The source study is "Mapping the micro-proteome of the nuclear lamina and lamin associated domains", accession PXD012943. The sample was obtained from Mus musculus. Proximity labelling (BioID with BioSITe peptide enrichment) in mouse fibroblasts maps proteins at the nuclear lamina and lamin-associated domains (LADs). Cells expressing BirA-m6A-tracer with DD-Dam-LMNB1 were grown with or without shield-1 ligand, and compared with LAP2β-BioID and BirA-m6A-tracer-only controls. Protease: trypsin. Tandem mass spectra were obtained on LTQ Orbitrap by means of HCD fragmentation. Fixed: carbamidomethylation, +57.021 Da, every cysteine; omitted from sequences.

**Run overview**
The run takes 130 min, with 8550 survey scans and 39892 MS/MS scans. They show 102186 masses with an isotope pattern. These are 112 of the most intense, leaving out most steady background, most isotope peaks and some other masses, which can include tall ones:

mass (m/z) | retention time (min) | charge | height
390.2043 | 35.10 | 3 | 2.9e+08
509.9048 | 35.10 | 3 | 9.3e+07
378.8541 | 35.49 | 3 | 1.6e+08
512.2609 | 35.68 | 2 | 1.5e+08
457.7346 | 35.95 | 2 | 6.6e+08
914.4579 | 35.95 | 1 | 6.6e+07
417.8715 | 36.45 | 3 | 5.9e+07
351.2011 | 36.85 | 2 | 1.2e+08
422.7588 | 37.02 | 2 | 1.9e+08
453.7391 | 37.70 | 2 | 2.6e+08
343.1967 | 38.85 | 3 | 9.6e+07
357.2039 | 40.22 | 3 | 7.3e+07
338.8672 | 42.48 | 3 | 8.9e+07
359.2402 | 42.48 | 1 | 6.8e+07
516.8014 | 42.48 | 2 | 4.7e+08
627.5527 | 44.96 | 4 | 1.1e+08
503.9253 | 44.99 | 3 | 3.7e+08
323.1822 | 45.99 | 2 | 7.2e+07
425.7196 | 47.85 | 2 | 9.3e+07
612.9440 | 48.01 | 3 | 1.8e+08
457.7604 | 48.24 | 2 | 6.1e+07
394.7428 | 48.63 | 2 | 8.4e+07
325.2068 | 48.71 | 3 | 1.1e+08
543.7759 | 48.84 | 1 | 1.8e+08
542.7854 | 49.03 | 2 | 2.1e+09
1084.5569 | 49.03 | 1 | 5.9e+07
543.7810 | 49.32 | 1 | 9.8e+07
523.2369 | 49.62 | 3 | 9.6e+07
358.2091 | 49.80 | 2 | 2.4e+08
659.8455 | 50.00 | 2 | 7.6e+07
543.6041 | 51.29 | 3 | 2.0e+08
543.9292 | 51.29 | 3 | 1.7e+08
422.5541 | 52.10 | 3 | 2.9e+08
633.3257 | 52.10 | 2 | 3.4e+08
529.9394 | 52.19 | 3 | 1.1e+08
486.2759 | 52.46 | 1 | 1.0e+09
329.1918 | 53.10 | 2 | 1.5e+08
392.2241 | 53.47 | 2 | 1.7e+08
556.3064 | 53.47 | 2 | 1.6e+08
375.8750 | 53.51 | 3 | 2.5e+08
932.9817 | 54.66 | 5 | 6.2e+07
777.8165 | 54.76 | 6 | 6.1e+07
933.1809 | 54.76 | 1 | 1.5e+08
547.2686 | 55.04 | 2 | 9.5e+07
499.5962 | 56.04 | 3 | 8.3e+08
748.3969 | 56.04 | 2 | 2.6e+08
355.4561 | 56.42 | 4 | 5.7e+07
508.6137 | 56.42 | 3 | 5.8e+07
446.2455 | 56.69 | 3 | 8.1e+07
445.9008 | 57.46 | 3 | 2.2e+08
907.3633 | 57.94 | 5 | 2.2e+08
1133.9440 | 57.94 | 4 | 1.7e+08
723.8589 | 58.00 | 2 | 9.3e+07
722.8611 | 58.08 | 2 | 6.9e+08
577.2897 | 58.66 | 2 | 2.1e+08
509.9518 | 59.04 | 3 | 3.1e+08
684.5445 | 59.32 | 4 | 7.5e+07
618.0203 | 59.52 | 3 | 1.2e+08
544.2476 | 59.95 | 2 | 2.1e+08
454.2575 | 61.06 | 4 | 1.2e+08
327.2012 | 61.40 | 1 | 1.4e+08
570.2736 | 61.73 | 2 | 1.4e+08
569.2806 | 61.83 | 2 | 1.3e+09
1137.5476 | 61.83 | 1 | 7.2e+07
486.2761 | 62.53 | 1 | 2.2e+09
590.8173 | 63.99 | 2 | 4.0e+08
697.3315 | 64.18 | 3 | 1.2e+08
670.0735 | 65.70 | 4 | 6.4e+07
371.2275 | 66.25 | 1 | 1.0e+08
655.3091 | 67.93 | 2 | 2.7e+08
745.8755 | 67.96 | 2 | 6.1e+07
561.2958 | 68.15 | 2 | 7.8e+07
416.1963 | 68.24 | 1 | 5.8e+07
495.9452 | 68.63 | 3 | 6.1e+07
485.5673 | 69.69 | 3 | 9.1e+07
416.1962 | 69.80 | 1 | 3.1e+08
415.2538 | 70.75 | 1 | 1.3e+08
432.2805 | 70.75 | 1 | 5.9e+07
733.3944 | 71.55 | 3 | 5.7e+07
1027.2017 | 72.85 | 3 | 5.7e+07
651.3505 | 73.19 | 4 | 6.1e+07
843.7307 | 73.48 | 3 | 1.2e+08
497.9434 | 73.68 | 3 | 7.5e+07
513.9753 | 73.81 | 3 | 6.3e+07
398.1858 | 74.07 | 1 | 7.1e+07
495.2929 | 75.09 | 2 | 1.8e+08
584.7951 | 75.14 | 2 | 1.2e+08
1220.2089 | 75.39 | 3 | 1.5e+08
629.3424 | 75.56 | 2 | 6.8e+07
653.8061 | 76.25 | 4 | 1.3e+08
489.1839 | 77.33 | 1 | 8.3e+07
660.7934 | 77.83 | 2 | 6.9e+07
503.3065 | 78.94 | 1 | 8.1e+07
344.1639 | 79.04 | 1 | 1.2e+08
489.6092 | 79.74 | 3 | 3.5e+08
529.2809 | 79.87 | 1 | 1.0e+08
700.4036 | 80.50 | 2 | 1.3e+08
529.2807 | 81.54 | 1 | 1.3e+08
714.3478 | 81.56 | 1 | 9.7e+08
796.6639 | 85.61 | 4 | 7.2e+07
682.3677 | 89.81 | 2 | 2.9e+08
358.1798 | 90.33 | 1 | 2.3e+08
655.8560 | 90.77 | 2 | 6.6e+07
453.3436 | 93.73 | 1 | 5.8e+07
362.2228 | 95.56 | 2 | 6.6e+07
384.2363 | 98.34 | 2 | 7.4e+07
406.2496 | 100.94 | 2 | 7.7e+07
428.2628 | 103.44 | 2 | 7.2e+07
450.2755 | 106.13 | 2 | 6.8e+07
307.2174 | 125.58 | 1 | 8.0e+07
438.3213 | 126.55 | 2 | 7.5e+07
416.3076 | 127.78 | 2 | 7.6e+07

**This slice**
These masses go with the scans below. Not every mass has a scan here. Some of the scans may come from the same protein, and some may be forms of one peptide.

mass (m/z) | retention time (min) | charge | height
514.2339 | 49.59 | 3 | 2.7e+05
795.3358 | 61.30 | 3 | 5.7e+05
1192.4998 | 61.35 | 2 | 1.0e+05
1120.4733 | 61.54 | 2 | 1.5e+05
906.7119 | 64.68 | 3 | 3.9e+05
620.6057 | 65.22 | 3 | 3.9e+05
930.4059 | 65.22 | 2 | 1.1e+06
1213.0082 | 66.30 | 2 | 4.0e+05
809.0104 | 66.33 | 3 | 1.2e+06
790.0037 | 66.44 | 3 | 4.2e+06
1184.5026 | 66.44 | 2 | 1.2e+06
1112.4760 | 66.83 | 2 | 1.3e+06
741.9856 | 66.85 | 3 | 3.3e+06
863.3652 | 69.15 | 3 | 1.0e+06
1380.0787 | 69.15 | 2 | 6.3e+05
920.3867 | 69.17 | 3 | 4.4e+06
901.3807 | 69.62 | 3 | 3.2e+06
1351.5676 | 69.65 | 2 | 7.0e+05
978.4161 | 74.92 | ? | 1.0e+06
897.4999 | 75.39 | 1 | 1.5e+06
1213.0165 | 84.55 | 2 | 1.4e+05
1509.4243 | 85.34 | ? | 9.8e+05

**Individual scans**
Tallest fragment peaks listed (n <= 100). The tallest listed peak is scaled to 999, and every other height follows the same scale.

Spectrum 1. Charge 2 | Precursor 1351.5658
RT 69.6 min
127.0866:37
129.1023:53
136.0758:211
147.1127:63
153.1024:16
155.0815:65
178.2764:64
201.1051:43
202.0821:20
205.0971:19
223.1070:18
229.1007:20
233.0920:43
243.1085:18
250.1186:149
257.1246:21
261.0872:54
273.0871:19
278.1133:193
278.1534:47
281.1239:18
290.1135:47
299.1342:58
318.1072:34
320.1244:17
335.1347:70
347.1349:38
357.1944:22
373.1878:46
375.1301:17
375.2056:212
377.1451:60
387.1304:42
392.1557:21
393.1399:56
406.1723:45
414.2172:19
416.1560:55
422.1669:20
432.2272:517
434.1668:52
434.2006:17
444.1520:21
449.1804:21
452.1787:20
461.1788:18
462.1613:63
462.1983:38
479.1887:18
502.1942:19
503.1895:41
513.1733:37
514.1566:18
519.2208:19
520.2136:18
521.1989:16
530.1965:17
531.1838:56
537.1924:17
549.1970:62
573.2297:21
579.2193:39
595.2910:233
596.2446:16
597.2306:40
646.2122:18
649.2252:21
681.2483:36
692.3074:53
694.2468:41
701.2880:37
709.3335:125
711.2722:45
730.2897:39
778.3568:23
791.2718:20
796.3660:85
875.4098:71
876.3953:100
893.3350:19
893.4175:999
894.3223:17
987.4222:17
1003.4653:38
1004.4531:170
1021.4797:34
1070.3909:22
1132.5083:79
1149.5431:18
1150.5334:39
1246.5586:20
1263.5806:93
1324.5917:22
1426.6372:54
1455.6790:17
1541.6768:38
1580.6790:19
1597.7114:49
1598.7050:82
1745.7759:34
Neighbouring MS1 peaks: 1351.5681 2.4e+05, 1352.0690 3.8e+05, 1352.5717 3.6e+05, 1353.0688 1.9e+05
Possible sequences:
1) NYGSGSYNDFGNYNQQPSNYGPMK: 99%
Source protein: Heterogeneous nuclear ribonucleoproteins A2/B1 (Hnrnpa2b1, O88569)
Identified fragments:
ion	m/z
internal-GP-CO	127.0866
y1-H2O	129.1023
immonium Y	136.0758
y1	147.1127
internal-GP	155.0815
internal-PM-CO	201.1051
internal-SN	202.0821
internal-FG	205.0971
internal-PM	229.1007
internal-NQ	243.1085
a2	250.1186
internal-QQ	257.1246
b2-NH3	261.0872
b2	278.1133
y2	278.1534
internal-PSN-H2O	281.1239
internal-PSN	299.1342
b3-NH3	318.1072
internal-DFG	320.1244
b3	335.1347
y3-H2O	357.1944
y3	375.2056
internal-NDF	377.1451
internal-NYN	392.1557
internal-YND	393.1399
internal-YNQ	406.1723
y4-H2O	414.2172
b4	422.1669
y4	432.2272
internal-NDFG	434.1668
internal-GNYN	449.1804
b5-H2O	461.1788
b5-NH3	462.1613
internal-PSNY	462.1983
b5	479.1887
internal-PSNYG	519.2208
internal-NYNQ	520.2136
b6-NH3	549.1970
y5	595.2910
y6-NH3	692.3074
y6	709.3335
b7-H2O	711.2722
y7-H2O	778.3568
y7	796.3660
y8-H2O	875.4098
y8-NH3	876.3953
y8	893.4175
y17 2+	987.4222
y9-H2O	1003.4653
y9-NH3	1004.4531
y9	1021.4797
y10-NH3	1132.5083
y10	1149.5431
y11-NH3	1246.5586
y11	1263.5806
y12	1426.6372
y14-NH3	1580.6790
y14	1597.7114
y14 isotope	1598.7050

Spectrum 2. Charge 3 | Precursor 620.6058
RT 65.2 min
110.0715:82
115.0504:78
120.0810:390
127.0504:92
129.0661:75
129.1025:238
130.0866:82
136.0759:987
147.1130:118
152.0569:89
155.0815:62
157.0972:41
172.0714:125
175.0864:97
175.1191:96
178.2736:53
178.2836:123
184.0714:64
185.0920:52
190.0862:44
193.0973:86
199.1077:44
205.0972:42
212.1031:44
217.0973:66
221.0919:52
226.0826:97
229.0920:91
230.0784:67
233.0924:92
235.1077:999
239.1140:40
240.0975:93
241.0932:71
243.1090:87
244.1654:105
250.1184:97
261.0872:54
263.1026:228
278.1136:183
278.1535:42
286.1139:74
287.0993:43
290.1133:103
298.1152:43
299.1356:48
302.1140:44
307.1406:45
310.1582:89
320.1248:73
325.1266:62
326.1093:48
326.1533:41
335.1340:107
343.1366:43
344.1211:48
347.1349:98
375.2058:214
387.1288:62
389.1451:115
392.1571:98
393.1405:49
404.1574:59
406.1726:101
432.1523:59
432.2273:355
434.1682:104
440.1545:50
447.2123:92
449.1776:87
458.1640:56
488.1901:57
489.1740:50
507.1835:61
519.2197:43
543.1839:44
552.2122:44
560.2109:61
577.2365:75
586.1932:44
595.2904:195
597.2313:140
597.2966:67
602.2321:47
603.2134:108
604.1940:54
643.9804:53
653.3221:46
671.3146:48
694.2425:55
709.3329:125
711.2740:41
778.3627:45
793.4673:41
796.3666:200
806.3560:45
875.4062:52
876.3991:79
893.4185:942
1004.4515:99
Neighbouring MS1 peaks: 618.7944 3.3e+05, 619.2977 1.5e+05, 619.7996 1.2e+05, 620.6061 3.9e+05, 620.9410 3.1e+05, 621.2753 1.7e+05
Compared with scan 1, the neutral mass is about 842.32 Da lighter. The peaks in common include scan 1's y1, y2, y3, y4, y5, y6, y7 and y8.
Possible sequences:
1) DFGNYNQQPSNYGPMK: 99%
Source protein: Heterogeneous nuclear ribonucleoproteins A2/B1 (Hnrnpa2b1, O88569)
Identified fragments:
ion	m/z
immonium F	120.0810
y1-H2O	129.1025
y1-NH3	130.0866
immonium Y	136.0759
y1	147.1130
internal-GP	155.0815
internal-PS-CO	157.0972
internal-GN	172.0714
internal-PS	185.0920
internal-YG-CO	193.0973
internal-FG	205.0972
internal-YG	221.0919
a2	235.1077
internal-NQ	243.1090
internal-NY-CO	250.1184
b2	263.1026
internal-NY	278.1136
y2	278.1535
internal-PSN	299.1356
b3-H2O	302.1140
b3	320.1248
internal-GNY	335.1340
y3	375.2058
internal-NYN	392.1571
a4	406.1726
y4	432.2273
b4	434.1682
y8 2+	447.2123
internal-GNYN	449.1776
internal-PSNYG	519.2197
y5	595.2904
b5	597.2313
b6-NH3	694.2425
y6	709.3329
b6	711.2740
y7-H2O	778.3627
y7	796.3666
y8-H2O	875.4062
y8-NH3	876.3991
y8	893.4185
y9-NH3	1004.4515

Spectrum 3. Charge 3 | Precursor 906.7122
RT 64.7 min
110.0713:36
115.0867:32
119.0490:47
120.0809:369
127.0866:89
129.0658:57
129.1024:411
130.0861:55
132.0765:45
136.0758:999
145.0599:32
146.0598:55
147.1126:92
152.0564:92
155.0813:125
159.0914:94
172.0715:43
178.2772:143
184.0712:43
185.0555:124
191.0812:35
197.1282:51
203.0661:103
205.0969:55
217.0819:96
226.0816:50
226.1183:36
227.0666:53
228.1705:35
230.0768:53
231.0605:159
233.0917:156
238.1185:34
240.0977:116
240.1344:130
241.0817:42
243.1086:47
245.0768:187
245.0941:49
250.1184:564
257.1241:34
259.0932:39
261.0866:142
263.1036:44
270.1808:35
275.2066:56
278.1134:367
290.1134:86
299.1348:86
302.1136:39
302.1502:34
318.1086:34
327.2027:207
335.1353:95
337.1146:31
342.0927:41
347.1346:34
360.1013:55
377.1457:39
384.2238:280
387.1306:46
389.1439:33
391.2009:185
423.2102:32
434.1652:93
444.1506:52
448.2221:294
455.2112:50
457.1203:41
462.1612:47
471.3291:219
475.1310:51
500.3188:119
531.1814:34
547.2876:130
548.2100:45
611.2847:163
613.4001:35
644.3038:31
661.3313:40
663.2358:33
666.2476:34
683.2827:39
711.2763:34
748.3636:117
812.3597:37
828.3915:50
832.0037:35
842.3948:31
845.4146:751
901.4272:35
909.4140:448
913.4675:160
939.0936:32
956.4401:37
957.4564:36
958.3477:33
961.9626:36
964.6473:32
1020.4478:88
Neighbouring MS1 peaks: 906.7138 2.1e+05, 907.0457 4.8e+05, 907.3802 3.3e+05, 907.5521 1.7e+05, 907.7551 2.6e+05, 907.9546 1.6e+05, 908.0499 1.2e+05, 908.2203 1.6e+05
Against scan 1, this peptide measures about 16.00 Da heavier. Shared peaks include scan 1's b2, b3 and y1. Moved by the same mass: scan 1's y3 to 391.2009, y4 to 448.2221, y5 to 611.2847, y7 to 812.3597, y8 to 909.4140.
Possible sequences:
1) NYGSGSYNDFGNYNQQPSNYGPM(ox)K: 85%
2) anything else: 15%
Source protein: Heterogeneous nuclear ribonucleoproteins A2/B1 (Hnrnpa2b1, O88569)
Identified fragments:
ion	m/z
immonium F	120.0809
y1-H2O	129.1024
y1-NH3	130.0861
immonium Y	136.0758
y1	147.1126
a2	250.1184
b2-NH3	261.0866
b2	278.1134
internal-PSN	299.1348
b3-NH3	318.1086
y3-CH4SO	327.2027
b3	335.1353
internal-NDF	377.1457
y4-CH4SO	384.2238
y3	391.2009
y8-CH4SO 2+	423.2102
internal-NDFG	434.1652
y4	448.2221
y8 2+	455.2112
b5-NH3	462.1612
y5-CH4SO	547.2876
b6-H2O	548.2100
y5	611.2847
y6-CH4SO	661.3313
b7-H2O	711.2763
y7-CH4SO	748.3636
y7	812.3597
y8-CH4SO	845.4146
y8	909.4140
b9	958.3477
y9-NH3	1020.4478

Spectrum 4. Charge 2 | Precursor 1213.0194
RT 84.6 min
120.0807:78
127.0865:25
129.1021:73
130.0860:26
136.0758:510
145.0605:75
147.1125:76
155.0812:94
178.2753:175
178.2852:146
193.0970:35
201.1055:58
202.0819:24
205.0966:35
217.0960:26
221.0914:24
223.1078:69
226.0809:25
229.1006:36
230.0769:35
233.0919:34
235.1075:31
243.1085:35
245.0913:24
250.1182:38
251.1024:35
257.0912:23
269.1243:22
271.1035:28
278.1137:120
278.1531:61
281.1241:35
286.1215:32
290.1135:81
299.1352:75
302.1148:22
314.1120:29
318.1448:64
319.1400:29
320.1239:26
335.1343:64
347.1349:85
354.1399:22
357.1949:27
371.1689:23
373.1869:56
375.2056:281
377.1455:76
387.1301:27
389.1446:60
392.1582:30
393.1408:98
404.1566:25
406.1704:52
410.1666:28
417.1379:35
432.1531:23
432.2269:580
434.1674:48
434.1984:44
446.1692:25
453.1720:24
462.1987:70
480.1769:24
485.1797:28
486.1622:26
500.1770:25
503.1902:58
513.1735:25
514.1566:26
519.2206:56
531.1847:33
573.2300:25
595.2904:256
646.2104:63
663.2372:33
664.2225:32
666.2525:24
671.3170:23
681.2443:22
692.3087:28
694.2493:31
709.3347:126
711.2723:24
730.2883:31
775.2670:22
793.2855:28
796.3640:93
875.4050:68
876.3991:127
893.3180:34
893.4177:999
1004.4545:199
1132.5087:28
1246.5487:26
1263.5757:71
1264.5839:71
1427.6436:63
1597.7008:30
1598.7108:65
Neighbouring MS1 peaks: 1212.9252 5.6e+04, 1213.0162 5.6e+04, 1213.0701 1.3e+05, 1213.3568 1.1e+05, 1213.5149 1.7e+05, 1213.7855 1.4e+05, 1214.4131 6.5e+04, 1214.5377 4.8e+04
Relative to scan 1, the neutral mass is about 277.09 Da lighter. Recurring here: scan 1's y3, y4, y5, y6, y7, y8, y11 and y14.
Possible sequences:
1) GSGSYNDFGNYNQQPSNYGPMK: 90%
Source protein: Heterogeneous nuclear ribonucleoproteins A2/B1 (Hnrnpa2b1, O88569)
Identified fragments:
ion	m/z
immonium F	120.0807
internal-GP-CO	127.0865
y1-H2O	129.1021
y1-NH3	130.0860
immonium Y	136.0758
b2	145.0605
y1	147.1125
internal-GP	155.0812
internal-YG-CO	193.0970
internal-PM-CO	201.1055
b3	202.0819
internal-FG	205.0966
internal-YG	221.0914
internal-SY-CO	223.1078
internal-PM	229.1006
internal-ND	230.0769
internal-SY-H2O	233.0919
internal-NQ	243.1085
internal-YN-CO	250.1182
internal-SY	251.1024
b4-H2O	271.1035
internal-YN	278.1137
y2	278.1531
internal-PSN-H2O	281.1241
internal-GPM	286.1215
internal-PSN	299.1352
internal-YGP	318.1448
internal-FGN	319.1400
internal-DFG	320.1239
internal-GNY	335.1343
y3-H2O	357.1949
internal-NQQ	371.1689
y3	375.2056
internal-NDF	377.1455
internal-NYN	392.1582
internal-YND	393.1408
internal-YNQ	406.1704
y4	432.2269
b5-H2O	434.1674
internal-PSNY	462.1987
internal-PSNYG	519.2206
y5	595.2904
b7-H2O	663.2372
b7-NH3	664.2225
b7	681.2443
y6-NH3	692.3087
y6	709.3347
y7	796.3640
y8-H2O	875.4050
y8-NH3	876.3991
y8	893.4177
y9-NH3	1004.4545
y10-NH3	1132.5087
y11-NH3	1246.5487
y11	1263.5757
y11 isotope	1264.5839
y14	1597.7008

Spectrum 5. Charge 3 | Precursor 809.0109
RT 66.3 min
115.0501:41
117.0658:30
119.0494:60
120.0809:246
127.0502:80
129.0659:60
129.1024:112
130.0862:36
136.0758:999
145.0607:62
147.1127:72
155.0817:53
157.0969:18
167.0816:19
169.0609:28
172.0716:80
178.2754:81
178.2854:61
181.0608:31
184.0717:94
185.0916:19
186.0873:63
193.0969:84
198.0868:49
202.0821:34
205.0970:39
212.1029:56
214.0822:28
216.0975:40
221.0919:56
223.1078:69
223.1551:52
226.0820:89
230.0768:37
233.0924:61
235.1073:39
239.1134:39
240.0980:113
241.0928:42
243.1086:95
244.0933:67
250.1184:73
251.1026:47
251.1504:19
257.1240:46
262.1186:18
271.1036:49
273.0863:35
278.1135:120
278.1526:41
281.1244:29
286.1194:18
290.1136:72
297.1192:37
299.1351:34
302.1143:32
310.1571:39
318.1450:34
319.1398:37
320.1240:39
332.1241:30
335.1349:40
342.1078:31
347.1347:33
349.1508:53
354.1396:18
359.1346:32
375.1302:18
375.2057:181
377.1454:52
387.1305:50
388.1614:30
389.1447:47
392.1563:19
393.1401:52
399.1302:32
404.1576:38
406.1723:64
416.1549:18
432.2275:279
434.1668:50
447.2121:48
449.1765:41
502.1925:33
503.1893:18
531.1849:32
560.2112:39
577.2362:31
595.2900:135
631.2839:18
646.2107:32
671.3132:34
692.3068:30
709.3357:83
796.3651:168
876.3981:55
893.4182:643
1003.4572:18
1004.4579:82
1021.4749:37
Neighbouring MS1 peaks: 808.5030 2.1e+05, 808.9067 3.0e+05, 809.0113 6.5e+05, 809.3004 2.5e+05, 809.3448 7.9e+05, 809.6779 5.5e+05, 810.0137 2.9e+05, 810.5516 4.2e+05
Same neutral mass as scan 4, in a different charge state, but 18 min earlier. Shared peaks include scan 4's y1, y2, y3, y4, y5, y6, y7 and y8.
Possible sequences:
1) GSGSYNDFGNYNQQPSNYGPMK: 99%
Source protein: Heterogeneous nuclear ribonucleoproteins A2/B1 (Hnrnpa2b1, O88569)
Identified fragments:
ion	m/z
a2	117.0658
immonium F	120.0809
b2-H2O	127.0502
y1-H2O	129.1024
y1-NH3	130.0862
immonium Y	136.0758
b2	145.0607
y1	147.1127
internal-GP	155.0817
internal-PS-CO	157.0969
internal-PS-H2O	167.0816
internal-GN	172.0716
b3-H2O	184.0717
internal-PS	185.0916
internal-YG-CO	193.0969
b3	202.0821
internal-FG	205.0970
internal-YG	221.0919
internal-SY-CO	223.1078
internal-ND	230.0768
internal-SY-H2O	233.0924
internal-NQ	243.1086
internal-YN-CO	250.1184
internal-SY	251.1026
internal-QQ	257.1240
b4-H2O	271.1036
internal-YN	278.1135
y2	278.1526
internal-PSN-H2O	281.1244
internal-GPM	286.1194
internal-PSN	299.1351
internal-YGP	318.1450
internal-FGN	319.1398
internal-DFG	320.1240
internal-GNY	335.1349
y3	375.2057
internal-NDF	377.1454
internal-NYN	392.1563
internal-YND	393.1401
internal-YNQ	406.1723
y4	432.2275
b5-H2O	434.1668
y8 2+	447.2121
internal-GNYN	449.1765
y5	595.2900
y6-NH3	692.3068
y6	709.3357
y7	796.3651
y8-NH3	876.3981
y8	893.4182
y9-H2O	1003.4572
y9-NH3	1004.4579
y9	1021.4749

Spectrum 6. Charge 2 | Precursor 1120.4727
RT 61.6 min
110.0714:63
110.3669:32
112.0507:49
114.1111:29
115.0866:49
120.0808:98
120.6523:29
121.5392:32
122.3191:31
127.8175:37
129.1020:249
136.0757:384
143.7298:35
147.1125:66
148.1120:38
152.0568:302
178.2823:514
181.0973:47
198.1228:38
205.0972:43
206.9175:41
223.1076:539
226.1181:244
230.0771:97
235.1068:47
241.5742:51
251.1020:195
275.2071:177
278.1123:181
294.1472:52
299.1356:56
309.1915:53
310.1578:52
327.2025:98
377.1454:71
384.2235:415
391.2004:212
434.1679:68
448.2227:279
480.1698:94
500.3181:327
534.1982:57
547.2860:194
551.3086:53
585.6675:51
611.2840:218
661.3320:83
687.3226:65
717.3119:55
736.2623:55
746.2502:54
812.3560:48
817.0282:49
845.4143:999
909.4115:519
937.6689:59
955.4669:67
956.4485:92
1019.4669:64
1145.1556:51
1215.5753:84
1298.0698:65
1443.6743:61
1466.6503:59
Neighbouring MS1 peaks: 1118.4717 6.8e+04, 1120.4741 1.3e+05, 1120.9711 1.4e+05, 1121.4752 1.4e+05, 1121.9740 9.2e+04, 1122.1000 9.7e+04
Relative to scan 3, the neutral mass is about 478.18 Da lighter. Shared peaks include scan 3's y1, y3, y4, y5, y7 and y8. Shifted by that mass: scan 3's b9 to 480.1698 (b4 here).
Possible sequences:
1) SYNDFGNYNQQPSNYGPM(ox)K: 99%
Source protein: Heterogeneous nuclear ribonucleoproteins A2/B1 (Hnrnpa2b1, O88569)
Identified fragments:
ion	m/z
immonium F	120.0808
y1-H2O	129.1020
immonium Y	136.0757
y1	147.1125
a2	223.1076
b2	251.1020
y2	294.1472
internal-PSN	299.1356
y3-CH4SO	327.2025
internal-NDF	377.1454
y4-CH4SO	384.2235
y3	391.2004
internal-NDFG	434.1679
y4	448.2227
b4	480.1698
y5-CH4SO	547.2860
y5	611.2840
y6-CH4SO	661.3320
y7	812.3560
y8-CH4SO	845.4143
y8	909.4115
y9-H2O	1019.4669
y11-CH4SO	1215.5753

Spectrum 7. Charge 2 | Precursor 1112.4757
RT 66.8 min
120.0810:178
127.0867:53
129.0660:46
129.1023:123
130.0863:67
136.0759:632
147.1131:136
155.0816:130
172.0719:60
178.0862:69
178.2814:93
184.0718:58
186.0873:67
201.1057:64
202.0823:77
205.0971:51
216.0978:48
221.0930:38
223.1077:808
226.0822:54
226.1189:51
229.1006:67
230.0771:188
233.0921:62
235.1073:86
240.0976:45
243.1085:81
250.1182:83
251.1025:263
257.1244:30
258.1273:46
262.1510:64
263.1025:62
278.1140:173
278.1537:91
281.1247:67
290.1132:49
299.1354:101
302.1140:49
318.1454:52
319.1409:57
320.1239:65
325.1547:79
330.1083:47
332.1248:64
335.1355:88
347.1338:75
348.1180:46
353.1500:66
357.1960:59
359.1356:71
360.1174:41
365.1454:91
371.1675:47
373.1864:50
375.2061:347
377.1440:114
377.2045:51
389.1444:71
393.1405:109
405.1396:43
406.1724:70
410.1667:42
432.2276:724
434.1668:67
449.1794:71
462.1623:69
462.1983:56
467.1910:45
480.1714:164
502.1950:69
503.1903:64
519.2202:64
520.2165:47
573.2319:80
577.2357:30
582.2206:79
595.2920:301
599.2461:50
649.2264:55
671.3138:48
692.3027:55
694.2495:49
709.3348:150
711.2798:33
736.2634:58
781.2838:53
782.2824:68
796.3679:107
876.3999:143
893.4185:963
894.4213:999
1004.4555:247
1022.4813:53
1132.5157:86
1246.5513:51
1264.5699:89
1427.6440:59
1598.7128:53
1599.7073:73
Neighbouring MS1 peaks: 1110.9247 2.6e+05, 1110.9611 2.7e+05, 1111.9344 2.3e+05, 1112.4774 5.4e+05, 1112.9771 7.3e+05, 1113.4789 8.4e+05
Against scan 6, this peptide measures about 15.99 Da lighter. Shared peaks include scan 6's b2, b4 and y1. Moved by the same mass: that scan's y2 to 278.1537, y3 to 375.2061, y4 to 432.2276, y5 to 595.2920, y7 to 796.3679.
Possible sequences:
1) SYNDFGNYNQQPSNYGPMK: 99%
Source protein: Heterogeneous nuclear ribonucleoproteins A2/B1 (Hnrnpa2b1, O88569)
Identified fragments:
ion	m/z
immonium F	120.0810
internal-GP-CO	127.0867
y1-H2O	129.1023
y1-NH3	130.0863
immonium Y	136.0759
y1	147.1131
internal-GP	155.0816
internal-GN	172.0719
internal-SN-H2O	184.0718
internal-PM-CO	201.1057
internal-SN	202.0823
internal-FG	205.0971
internal-YG	221.0930
a2	223.1077
internal-QP	226.1189
internal-PM	229.1006
internal-ND	230.0771
b2-H2O	233.0921
internal-DF-CO	235.1073
internal-NQ	243.1085
internal-YN-CO	250.1182
b2	251.1025
internal-QQ	257.1244
internal-DF	263.1025
internal-YN	278.1140
y2	278.1537
internal-PSN-H2O	281.1247
internal-PSN	299.1354
internal-YGP	318.1454
internal-FGN	319.1409
internal-DFG	320.1239
internal-GNY	335.1355
b3-H2O	347.1338
b3-NH3	348.1180
y3-H2O	357.1960
b3	365.1454
internal-NQQ	371.1675
y3	375.2061
internal-NDF	377.1440
internal-YND	393.1405
internal-YNQ	406.1724
y4	432.2276
internal-NDFG	434.1668
internal-GNYN	449.1794
b4-H2O	462.1623
internal-PSNY	462.1983
b4	480.1714
internal-PSNYG	519.2202
internal-NYNQ	520.2165
y5	595.2920
y6-NH3	692.3027
y6	709.3348
b7-NH3	781.2838
y7	796.3679
y8-NH3	876.3999
y8	893.4185
y8 isotope	894.4213
y9-NH3	1004.4555
y10-NH3	1132.5157
y11-NH3	1246.5513

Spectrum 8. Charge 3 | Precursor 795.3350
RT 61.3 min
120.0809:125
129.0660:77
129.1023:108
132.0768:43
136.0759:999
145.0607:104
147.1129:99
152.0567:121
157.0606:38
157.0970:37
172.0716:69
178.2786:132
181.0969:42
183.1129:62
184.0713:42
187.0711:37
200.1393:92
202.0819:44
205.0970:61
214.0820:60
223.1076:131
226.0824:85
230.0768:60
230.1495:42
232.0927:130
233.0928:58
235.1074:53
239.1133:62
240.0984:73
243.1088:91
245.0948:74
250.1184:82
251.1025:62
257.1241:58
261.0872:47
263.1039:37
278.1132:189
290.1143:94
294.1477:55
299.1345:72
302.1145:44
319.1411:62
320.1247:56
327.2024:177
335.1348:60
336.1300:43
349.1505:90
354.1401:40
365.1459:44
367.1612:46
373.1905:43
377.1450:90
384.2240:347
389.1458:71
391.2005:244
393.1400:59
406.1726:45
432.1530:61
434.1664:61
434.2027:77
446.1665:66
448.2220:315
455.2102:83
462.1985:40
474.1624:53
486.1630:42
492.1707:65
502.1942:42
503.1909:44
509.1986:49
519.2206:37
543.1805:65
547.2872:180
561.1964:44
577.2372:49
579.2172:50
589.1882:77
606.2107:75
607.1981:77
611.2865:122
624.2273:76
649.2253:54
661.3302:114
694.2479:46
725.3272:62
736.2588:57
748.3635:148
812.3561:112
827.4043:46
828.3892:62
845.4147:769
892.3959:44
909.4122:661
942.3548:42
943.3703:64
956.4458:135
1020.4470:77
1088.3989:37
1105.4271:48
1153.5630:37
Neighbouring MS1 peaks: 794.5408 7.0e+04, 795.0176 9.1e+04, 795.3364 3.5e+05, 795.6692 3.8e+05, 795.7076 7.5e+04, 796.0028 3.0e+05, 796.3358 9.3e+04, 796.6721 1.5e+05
Against scan 6, the neutral mass is about 144.05 Da heavier. Recurring here: scan 6's y1, y2, y3, y4, y5, y7 and y8. Shifted by that mass: scan 6's b4 to 624.2273 (b6 here).
Possible sequences:
1) SGSYNDFGNYNQQPSNYGPM(ox)K: 99%
Source protein: Heterogeneous nuclear ribonucleoproteins A2/B1 (Hnrnpa2b1, O88569)
Identified fragments:
ion	m/z
immonium F	120.0809
y1-H2O	129.1023
immonium Y	136.0759
b2	145.0607
y1	147.1129
b3-H2O	214.0820
y2-CH4SO	230.1495
b3	232.0927
y2	294.1477
internal-PSN	299.1345
internal-GPM(ox)	302.1145
internal-FGN	319.1411
internal-DFG	320.1247
y3-CH4SO	327.2024
internal-GNY	335.1348
internal-SYN	365.1459
y3-H2O	373.1905
b4-H2O	377.1450
y4-CH4SO	384.2240
y3	391.2005
internal-YND	393.1400
internal-YNQ	406.1726
internal-NDFG	434.1664
y4	448.2220
y8 2+	455.2102
internal-PSNY	462.1985
b5-NH3	492.1707
b5	509.1986
internal-PSNYG	519.2206
y5-CH4SO	547.2872
b6-H2O	606.2107
b6-NH3	607.1981
y5	611.2865
b6	624.2273
y6-CH4SO	661.3302
y6	725.3272
y7-CH4SO	748.3635
y7	812.3561
y8-CH4SO	845.4147
y8	909.4122
b9	942.3548
y9-NH3	1020.4470
b10-NH3	1088.3989
b10	1105.4271

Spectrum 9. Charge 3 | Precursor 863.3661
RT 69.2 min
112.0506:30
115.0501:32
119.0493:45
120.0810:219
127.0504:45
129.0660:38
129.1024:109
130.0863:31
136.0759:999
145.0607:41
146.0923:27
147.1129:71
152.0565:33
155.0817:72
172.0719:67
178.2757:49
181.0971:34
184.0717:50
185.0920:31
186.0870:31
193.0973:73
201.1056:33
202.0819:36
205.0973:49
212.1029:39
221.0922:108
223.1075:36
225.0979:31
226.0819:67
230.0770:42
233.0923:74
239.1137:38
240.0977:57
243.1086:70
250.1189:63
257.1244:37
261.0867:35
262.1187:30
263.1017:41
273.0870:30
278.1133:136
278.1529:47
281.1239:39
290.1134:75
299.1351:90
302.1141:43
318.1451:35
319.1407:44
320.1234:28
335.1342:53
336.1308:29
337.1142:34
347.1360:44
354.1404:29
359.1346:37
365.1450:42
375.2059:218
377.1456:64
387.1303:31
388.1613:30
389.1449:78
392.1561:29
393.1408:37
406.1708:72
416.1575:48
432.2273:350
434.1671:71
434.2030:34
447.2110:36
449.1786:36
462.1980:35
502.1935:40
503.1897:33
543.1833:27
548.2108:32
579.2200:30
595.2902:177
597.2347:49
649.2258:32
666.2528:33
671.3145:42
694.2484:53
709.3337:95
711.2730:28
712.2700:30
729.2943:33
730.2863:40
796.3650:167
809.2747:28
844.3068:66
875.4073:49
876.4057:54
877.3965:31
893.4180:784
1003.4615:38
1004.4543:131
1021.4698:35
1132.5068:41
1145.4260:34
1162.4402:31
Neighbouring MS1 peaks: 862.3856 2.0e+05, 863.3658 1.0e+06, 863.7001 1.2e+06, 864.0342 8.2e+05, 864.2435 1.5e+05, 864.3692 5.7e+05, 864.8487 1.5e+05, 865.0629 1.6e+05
Relative to scan 1, the neutral mass is about 114.04 Da lighter. Recurring here: that scan's y2, y3, y4, y5, y6, y7, y8 and y9. Shifted by that mass: that scan's b3 to 221.0922 (b2 here), b5 to 365.1450 (b4 here).
Possible sequences:
1) YGSGSYNDFGNYNQQPSNYGPMK: 99%
Source protein: Heterogeneous nuclear ribonucleoproteins A2/B1 (Hnrnpa2b1, O88569)
Identified fragments:
ion	m/z
immonium F	120.0810
internal-GS-H2O	127.0504
y1-H2O	129.1024
y1-NH3	130.0863
immonium Y	136.0759
internal-GS	145.0607
y1	147.1129
internal-GP	155.0817
internal-GN	172.0719
internal-SN-H2O	184.0717
internal-PS	185.0920
a2	193.0973
internal-SN	202.0819
internal-FG	205.0973
b2	221.0922
internal-ND	230.0770
internal-NQ	243.1086
internal-YN-CO	250.1189
internal-QQ	257.1244
internal-DF	263.1017
internal-YN	278.1133
y2	278.1529
internal-PSN-H2O	281.1239
b3-H2O	290.1134
internal-PSN	299.1351
internal-YGP	318.1451
internal-FGN	319.1407
internal-DFG	320.1234
internal-GNY	335.1342
b4-H2O	347.1360
b4	365.1450
y3	375.2059
internal-NDF	377.1456
internal-NYN	392.1561
internal-YND	393.1408
internal-YNQ	406.1708
y4	432.2273
b5-H2O	434.1671
y8 2+	447.2110
internal-GNYN	449.1786
internal-PSNY	462.1980
y5	595.2902
b6-H2O	597.2347
y6	709.3337
b7-H2O	711.2730
y7	796.3650
b8	844.3068
y8-H2O	875.4073
y8-H2O isotope	876.4057
y8	893.4180
y9-H2O	1003.4615
y9-NH3	1004.4543
y9	1021.4698
y10-NH3	1132.5068
b11-NH3	1145.4260
b11	1162.4402

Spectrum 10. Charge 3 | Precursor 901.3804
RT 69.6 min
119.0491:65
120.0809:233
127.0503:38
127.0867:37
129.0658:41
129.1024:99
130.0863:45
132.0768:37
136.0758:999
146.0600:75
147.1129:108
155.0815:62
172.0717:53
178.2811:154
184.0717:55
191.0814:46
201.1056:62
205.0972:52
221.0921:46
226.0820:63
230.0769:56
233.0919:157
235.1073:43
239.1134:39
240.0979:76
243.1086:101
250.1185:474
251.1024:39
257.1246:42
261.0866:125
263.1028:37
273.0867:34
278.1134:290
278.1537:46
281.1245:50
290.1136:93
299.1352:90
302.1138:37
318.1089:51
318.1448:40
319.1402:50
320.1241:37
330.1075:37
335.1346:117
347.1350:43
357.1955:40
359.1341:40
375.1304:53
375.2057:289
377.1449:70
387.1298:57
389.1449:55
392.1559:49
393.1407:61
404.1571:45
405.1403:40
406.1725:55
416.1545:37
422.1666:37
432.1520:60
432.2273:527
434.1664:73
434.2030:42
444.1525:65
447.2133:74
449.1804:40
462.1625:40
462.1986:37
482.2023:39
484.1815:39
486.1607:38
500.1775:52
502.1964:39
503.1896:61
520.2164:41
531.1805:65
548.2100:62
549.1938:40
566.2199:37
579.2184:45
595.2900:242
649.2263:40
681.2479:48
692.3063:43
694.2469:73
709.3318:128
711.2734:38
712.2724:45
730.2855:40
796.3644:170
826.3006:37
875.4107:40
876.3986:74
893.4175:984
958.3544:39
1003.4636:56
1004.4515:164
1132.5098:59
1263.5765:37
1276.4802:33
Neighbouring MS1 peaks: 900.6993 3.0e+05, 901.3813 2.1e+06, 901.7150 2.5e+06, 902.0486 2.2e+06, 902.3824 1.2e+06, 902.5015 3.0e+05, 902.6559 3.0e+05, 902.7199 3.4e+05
Same neutral mass as scan 1, in a different charge state and at about the same time. The peaks in common include that scan's y2, y3, y4, y5, y6, y7, y8 and y11.
Possible sequences:
1) NYGSGSYNDFGNYNQQPSNYGPMK: 99%
Source protein: Heterogeneous nuclear ribonucleoproteins A2/B1 (Hnrnpa2b1, O88569)
Identified fragments:
ion	m/z
immonium F	120.0809
internal-GP-CO	127.0867
y1-H2O	129.1024
y1-NH3	130.0863
immonium Y	136.0758
y1	147.1129
internal-GP	155.0815
internal-GN	172.0717
internal-FG	205.0972
internal-YG	221.0921
internal-ND	230.0769
internal-SY-H2O	233.0919
internal-DF-CO	235.1073
internal-NQ	243.1086
a2	250.1185
internal-SY	251.1024
internal-QQ	257.1246
b2-NH3	261.0866
internal-DF	263.1028
b2	278.1134
y2	278.1537
internal-PSN-H2O	281.1245
internal-PSN	299.1352
b3-NH3	318.1089
internal-YGP	318.1448
internal-FGN	319.1402
internal-DFG	320.1241
b3	335.1346
y3-H2O	357.1955
y3	375.2057
internal-NDF	377.1449
internal-NYN	392.1559
internal-YND	393.1407
b4-H2O	404.1571
b4-NH3	405.1403
internal-YNQ	406.1725
b4	422.1666
y4	432.2273
internal-NDFG	434.1664
y8 2+	447.2133
internal-GNYN	449.1804
b5-NH3	462.1625
internal-PSNY	462.1986
internal-FGNY	482.2023
internal-NYNQ	520.2164
b6-H2O	548.2100
b6-NH3	549.1938
b6	566.2199
y5	595.2900
y6-NH3	692.3063
y6	709.3318
b7-H2O	711.2734
y7	796.3644
b8-NH3	826.3006
y8-H2O	875.4107
y8-NH3	876.3986
y8	893.4175
b9	958.3544
y9-H2O	1003.4636
y9-NH3	1004.4515
y10-NH3	1132.5098
y11	1263.5765
b12	1276.4802

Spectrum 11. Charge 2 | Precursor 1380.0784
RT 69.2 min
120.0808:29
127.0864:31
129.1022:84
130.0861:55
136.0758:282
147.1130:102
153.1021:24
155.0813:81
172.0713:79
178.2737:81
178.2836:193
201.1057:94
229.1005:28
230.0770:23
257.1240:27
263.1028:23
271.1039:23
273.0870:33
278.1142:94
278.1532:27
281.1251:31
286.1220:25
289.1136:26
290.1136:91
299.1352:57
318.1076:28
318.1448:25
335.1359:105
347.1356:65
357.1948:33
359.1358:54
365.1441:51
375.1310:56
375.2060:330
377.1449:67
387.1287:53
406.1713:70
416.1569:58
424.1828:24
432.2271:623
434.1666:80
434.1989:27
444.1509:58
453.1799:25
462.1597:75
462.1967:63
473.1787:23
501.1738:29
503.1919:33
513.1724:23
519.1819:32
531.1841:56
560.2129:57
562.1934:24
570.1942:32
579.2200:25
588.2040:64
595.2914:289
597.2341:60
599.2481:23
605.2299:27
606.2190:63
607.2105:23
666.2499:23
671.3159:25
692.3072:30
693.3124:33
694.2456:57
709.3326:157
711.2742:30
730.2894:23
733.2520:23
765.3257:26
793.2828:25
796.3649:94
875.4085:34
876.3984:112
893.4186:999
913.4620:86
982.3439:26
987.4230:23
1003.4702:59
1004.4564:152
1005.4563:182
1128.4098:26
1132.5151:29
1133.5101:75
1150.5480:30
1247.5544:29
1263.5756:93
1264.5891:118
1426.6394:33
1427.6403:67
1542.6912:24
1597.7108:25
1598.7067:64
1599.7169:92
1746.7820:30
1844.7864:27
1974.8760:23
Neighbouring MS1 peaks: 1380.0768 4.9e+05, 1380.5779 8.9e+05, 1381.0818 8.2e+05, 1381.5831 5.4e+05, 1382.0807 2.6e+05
Compared with scan 10, the neutral mass is about 57.02 Da heavier. Shared peaks include scan 10's y2, y3, y4, y5, y6, y7, y8 and y11. Shifted by that mass: that scan's b2 to 335.1359 (b3 here).
Possible sequences:
1) GNYGSGSYNDFGNYNQQPSNYGPMK: 98%
Source protein: Heterogeneous nuclear ribonucleoproteins A2/B1 (Hnrnpa2b1, O88569)
Identified fragments:
ion	m/z
immonium F	120.0808
internal-GP-CO	127.0864
y1-H2O	129.1022
y1-NH3	130.0861
immonium Y	136.0758
y1	147.1130
internal-GP	155.0813
b2	172.0713
internal-PM-CO	201.1057
internal-PM	229.1005
internal-ND	230.0770
internal-QQ	257.1240
internal-DF	263.1028
internal-NY	278.1142
y2	278.1532
internal-PSN-H2O	281.1251
internal-GPM	286.1220
internal-GSGS	289.1136
internal-PSN	299.1352
b3-NH3	318.1076
internal-YGP	318.1448
b3	335.1359
internal-SYN-H2O	347.1356
y3-H2O	357.1948
internal-SYN	365.1441
b4-NH3	375.1310
y3	375.2060
internal-NDF	377.1449
internal-YNQ	406.1713
y4	432.2271
internal-NDFG	434.1666
b5-NH3	462.1597
internal-PSNY	462.1967
b6-NH3	519.1819
y5	595.2914
b7-H2O	605.2299
b7-NH3	606.2190
y6-NH3	692.3072
y6	709.3326
y7	796.3649
y8-H2O	875.4085
y8-NH3	876.3984
y8	893.4186
y17 2+	987.4230
y9-H2O	1003.4702
y9-NH3	1004.4564
y9-NH3 isotope	1005.4563
y10-NH3	1132.5151
y11	1263.5756
y11 isotope	1264.5891
y12	1426.6394
y14	1597.7108

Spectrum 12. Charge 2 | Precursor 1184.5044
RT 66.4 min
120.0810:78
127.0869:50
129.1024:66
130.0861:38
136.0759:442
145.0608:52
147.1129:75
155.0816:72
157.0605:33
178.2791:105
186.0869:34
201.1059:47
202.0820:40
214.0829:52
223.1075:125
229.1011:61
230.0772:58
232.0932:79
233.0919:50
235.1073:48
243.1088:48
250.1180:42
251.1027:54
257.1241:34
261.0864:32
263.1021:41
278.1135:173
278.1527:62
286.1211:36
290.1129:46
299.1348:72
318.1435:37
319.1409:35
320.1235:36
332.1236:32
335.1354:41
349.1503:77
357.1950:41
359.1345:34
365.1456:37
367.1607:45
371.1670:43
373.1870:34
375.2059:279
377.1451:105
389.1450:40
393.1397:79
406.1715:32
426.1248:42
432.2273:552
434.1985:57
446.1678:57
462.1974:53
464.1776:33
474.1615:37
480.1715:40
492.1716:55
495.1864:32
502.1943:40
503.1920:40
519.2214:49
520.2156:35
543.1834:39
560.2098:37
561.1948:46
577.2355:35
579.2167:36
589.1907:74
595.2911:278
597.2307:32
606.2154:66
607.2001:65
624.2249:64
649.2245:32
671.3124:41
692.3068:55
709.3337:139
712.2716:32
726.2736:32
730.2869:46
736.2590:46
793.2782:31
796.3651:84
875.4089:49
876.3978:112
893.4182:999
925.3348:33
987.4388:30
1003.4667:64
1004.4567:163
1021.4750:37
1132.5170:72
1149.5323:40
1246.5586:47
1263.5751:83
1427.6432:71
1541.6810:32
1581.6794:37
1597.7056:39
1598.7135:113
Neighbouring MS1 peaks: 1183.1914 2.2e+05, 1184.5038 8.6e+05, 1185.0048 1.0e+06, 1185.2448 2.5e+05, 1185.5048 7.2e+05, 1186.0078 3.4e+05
Compared with scan 8, the neutral mass is about 15.99 Da lighter. The peaks in common include that scan's b2, b3, b6 and y1. Moved by the same mass: scan 8's y2 to 278.1527, y3 to 375.2059, y4 to 432.2273, y5 to 595.2911, y6 to 709.3337.
Possible sequences:
1) SGSYNDFGNYNQQPSNYGPMK: 99%
Source protein: Heterogeneous nuclear ribonucleoproteins A2/B1 (Hnrnpa2b1, O88569)
Identified fragments:
ion	m/z
immonium F	120.0810
internal-GP-CO	127.0869
y1-H2O	129.1024
y1-NH3	130.0861
immonium Y	136.0759
b2	145.0608
y1	147.1129
internal-GP	155.0816
internal-PM-CO	201.1059
internal-SN	202.0820
b3-H2O	214.0829
internal-SY-CO	223.1075
internal-PM	229.1011
internal-ND	230.0772
b3	232.0932
internal-SY-H2O	233.0919
internal-DF-CO	235.1073
internal-NQ	243.1088
internal-YN-CO	250.1180
internal-SY	251.1027
internal-QQ	257.1241
internal-DF	263.1021
internal-YN	278.1135
y2	278.1527
internal-GPM	286.1211
internal-PSN	299.1348
internal-YGP	318.1435
internal-FGN	319.1409
internal-DFG	320.1235
internal-GNY	335.1354
y3-H2O	357.1950
internal-SYN	365.1456
internal-NQQ	371.1670
y3	375.2059
b4-H2O	377.1451
internal-YND	393.1397
internal-YNQ	406.1715
y4	432.2273
internal-PSNY	462.1974
internal-SYND	480.1715
b5-NH3	492.1716
internal-PSNYG	519.2214
internal-NYNQ	520.2156
y5	595.2911
b6-H2O	606.2154
b6-NH3	607.2001
b6	624.2249
y6-NH3	692.3068
y6	709.3337
y7	796.3651
y8-H2O	875.4089
y8-NH3	876.3978
y8	893.4182
b9-NH3	925.3348
y9-H2O	1003.4667
y9-NH3	1004.4567
y9	1021.4750
y10-NH3	1132.5170
y10	1149.5323
y11-NH3	1246.5586
y11	1263.5751
y14	1597.7056

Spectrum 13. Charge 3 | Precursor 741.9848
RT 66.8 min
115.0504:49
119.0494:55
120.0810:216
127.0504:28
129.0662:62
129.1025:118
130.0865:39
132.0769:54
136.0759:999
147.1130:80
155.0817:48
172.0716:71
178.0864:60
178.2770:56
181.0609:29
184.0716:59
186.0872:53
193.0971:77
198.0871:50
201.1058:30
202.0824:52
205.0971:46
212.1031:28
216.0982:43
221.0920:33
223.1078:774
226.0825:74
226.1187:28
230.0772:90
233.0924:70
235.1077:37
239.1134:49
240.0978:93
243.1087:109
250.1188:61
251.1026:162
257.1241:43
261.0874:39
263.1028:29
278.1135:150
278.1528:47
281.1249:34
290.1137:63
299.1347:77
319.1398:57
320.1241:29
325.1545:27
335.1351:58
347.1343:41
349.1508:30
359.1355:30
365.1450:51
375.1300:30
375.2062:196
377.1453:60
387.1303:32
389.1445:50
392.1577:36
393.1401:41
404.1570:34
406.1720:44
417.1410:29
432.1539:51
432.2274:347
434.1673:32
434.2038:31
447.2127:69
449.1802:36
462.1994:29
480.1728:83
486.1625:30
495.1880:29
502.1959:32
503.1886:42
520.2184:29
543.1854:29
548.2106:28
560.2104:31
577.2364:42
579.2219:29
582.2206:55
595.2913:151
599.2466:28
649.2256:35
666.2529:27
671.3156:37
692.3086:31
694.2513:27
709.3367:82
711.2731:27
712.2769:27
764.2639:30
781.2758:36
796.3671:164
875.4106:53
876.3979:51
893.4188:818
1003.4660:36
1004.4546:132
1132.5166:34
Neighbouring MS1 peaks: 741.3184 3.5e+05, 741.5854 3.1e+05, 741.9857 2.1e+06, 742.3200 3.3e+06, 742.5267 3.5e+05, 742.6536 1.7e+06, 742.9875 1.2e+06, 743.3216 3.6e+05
Same neutral mass as scan 7, at another charge and at about the same time. Shared peaks include that scan's y1, y2, y3, y4, y5, y6, y7 and y8.
Possible sequences:
1) SYNDFGNYNQQPSNYGPMK: 99%
Source protein: Heterogeneous nuclear ribonucleoproteins A2/B1 (Hnrnpa2b1, O88569)
Identified fragments:
ion	m/z
immonium F	120.0810
y1-H2O	129.1025
y1-NH3	130.0865
immonium Y	136.0759
y1	147.1130
internal-GP	155.0817
internal-GN	172.0716
internal-SN-H2O	184.0716
internal-YG-CO	193.0971
internal-SN	202.0824
internal-FG	205.0971
internal-YG	221.0920
a2	223.1078
internal-QP	226.1187
internal-ND	230.0772
b2-H2O	233.0924
internal-DF-CO	235.1077
internal-NQ	243.1087
internal-YN-CO	250.1188
b2	251.1026
internal-QQ	257.1241
internal-DF	263.1028
internal-YN	278.1135
y2	278.1528
internal-PSN-H2O	281.1249
internal-PSN	299.1347
internal-FGN	319.1398
internal-DFG	320.1241
internal-GNY	335.1351
b3-H2O	347.1343
b3	365.1450
y3	375.2062
internal-NDF	377.1453
internal-NYN	392.1577
internal-YND	393.1401
internal-YNQ	406.1720
y4	432.2274
internal-NDFG	434.1673
y8 2+	447.2127
internal-GNYN	449.1802
internal-PSNY	462.1994
b4	480.1728
internal-NYNQ	520.2184
y5	595.2913
b6-H2O	666.2529
y6-NH3	692.3086
y6	709.3367
b7-NH3	781.2758
y7	796.3671
y8-H2O	875.4106
y8-NH3	876.3979
y8	893.4188
y9-H2O	1003.4660
y9-NH3	1004.4546
y10-NH3	1132.5166

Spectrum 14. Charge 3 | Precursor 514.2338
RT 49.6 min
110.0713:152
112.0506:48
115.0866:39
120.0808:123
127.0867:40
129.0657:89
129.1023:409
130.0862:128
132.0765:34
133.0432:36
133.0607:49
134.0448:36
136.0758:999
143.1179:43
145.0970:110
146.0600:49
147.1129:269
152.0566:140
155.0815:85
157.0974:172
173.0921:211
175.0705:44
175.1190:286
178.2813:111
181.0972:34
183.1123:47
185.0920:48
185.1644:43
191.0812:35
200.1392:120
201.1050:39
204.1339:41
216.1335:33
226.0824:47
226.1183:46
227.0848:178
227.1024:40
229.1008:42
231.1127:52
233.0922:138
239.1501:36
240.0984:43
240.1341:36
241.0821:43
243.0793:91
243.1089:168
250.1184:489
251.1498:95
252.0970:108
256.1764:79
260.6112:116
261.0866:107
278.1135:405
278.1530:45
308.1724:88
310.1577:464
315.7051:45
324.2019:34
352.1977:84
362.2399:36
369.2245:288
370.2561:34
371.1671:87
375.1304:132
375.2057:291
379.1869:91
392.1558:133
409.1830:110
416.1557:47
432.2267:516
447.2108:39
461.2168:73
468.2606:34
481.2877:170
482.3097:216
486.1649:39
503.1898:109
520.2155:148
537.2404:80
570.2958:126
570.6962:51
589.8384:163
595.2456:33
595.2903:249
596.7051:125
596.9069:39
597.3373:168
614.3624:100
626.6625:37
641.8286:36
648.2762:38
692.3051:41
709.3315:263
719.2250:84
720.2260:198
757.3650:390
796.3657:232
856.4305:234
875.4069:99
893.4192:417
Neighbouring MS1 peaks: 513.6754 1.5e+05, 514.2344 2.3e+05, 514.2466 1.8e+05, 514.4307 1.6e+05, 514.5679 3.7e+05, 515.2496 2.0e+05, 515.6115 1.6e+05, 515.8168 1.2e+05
Compared with scan 2, the neutral mass is about 319.12 Da lighter. The peaks in common include scan 2's y2, y3, y4, y5, y6, y7, y8 and y8 2+. Moved by the same mass: scan 2's b5 to 278.1135 (b2 here), b6 to 392.1558 (b3 here).
Possible sequences:
1) NYNQQPSNYGPMK: 99%
Source protein: Heterogeneous nuclear ribonucleoproteins A2/B1 (Hnrnpa2b1, O88569)
Identified fragments:
ion	m/z
y1-H2O	129.1023
y1-NH3	130.0862
immonium Y	136.0758
y1	147.1129
a2	250.1184
b2-NH3	261.0866
b2	278.1135
y2	278.1530
internal-NQQ	371.1671
b3-NH3	375.1304
y3	375.2057
b3	392.1558
y4	432.2267
y8 2+	447.2108
b4-NH3	503.1898
b4	520.2155
y5	595.2903
b5	648.2762
y6-NH3	692.3051
y6	709.3315
y7	796.3657
y8-H2O	875.4069
y8	893.4192

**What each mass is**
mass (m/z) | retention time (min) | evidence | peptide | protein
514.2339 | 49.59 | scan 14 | NYNQQPSNYGPMK | Hnrnpa2b1
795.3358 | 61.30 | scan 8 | SGSYNDFGNYNQQPSNYGPM(ox)K | Hnrnpa2b1
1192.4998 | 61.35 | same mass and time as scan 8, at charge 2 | SGSYNDFGNYNQQPSNYGPM(ox)K | Hnrnpa2b1
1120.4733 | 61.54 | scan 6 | SYNDFGNYNQQPSNYGPM(ox)K | Hnrnpa2b1
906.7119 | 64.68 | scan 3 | NYGSGSYNDFGNYNQQPSNYGPM(ox)K | Hnrnpa2b1
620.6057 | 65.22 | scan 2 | DFGNYNQQPSNYGPMK | Hnrnpa2b1
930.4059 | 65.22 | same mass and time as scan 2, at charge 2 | DFGNYNQQPSNYGPMK | Hnrnpa2b1
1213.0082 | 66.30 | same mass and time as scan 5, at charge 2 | GSGSYNDFGNYNQQPSNYGPMK | Hnrnpa2b1
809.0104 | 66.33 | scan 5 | GSGSYNDFGNYNQQPSNYGPMK | Hnrnpa2b1
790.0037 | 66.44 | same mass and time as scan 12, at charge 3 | SGSYNDFGNYNQQPSNYGPMK | Hnrnpa2b1
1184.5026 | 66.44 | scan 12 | SGSYNDFGNYNQQPSNYGPMK | Hnrnpa2b1
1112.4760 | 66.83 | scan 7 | SYNDFGNYNQQPSNYGPMK | Hnrnpa2b1
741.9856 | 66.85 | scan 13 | SYNDFGNYNQQPSNYGPMK | Hnrnpa2b1
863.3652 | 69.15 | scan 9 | YGSGSYNDFGNYNQQPSNYGPMK | Hnrnpa2b1
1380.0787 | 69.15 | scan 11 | GNYGSGSYNDFGNYNQQPSNYGPMK | Hnrnpa2b1
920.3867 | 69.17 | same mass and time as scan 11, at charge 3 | GNYGSGSYNDFGNYNQQPSNYGPMK | Hnrnpa2b1
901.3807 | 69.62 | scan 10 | NYGSGSYNDFGNYNQQPSNYGPMK | Hnrnpa2b1
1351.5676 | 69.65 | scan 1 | NYGSGSYNDFGNYNQQPSNYGPMK | Hnrnpa2b1
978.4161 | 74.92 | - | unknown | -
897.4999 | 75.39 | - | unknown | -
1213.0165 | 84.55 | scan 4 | GSGSYNDFGNYNQQPSNYGPMK | Hnrnpa2b1
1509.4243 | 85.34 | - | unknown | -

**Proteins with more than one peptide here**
- Scans 1, 2, 3, 4, 5, 6, 7, 8, 9, 10, 11, 12, 13 and 14: 8 peptides of Heterogeneous nuclear ribonucleoproteins A2/B1 (Hnrnpa2b1, O88569). These scans cover residues 293-317 of its 353 residues.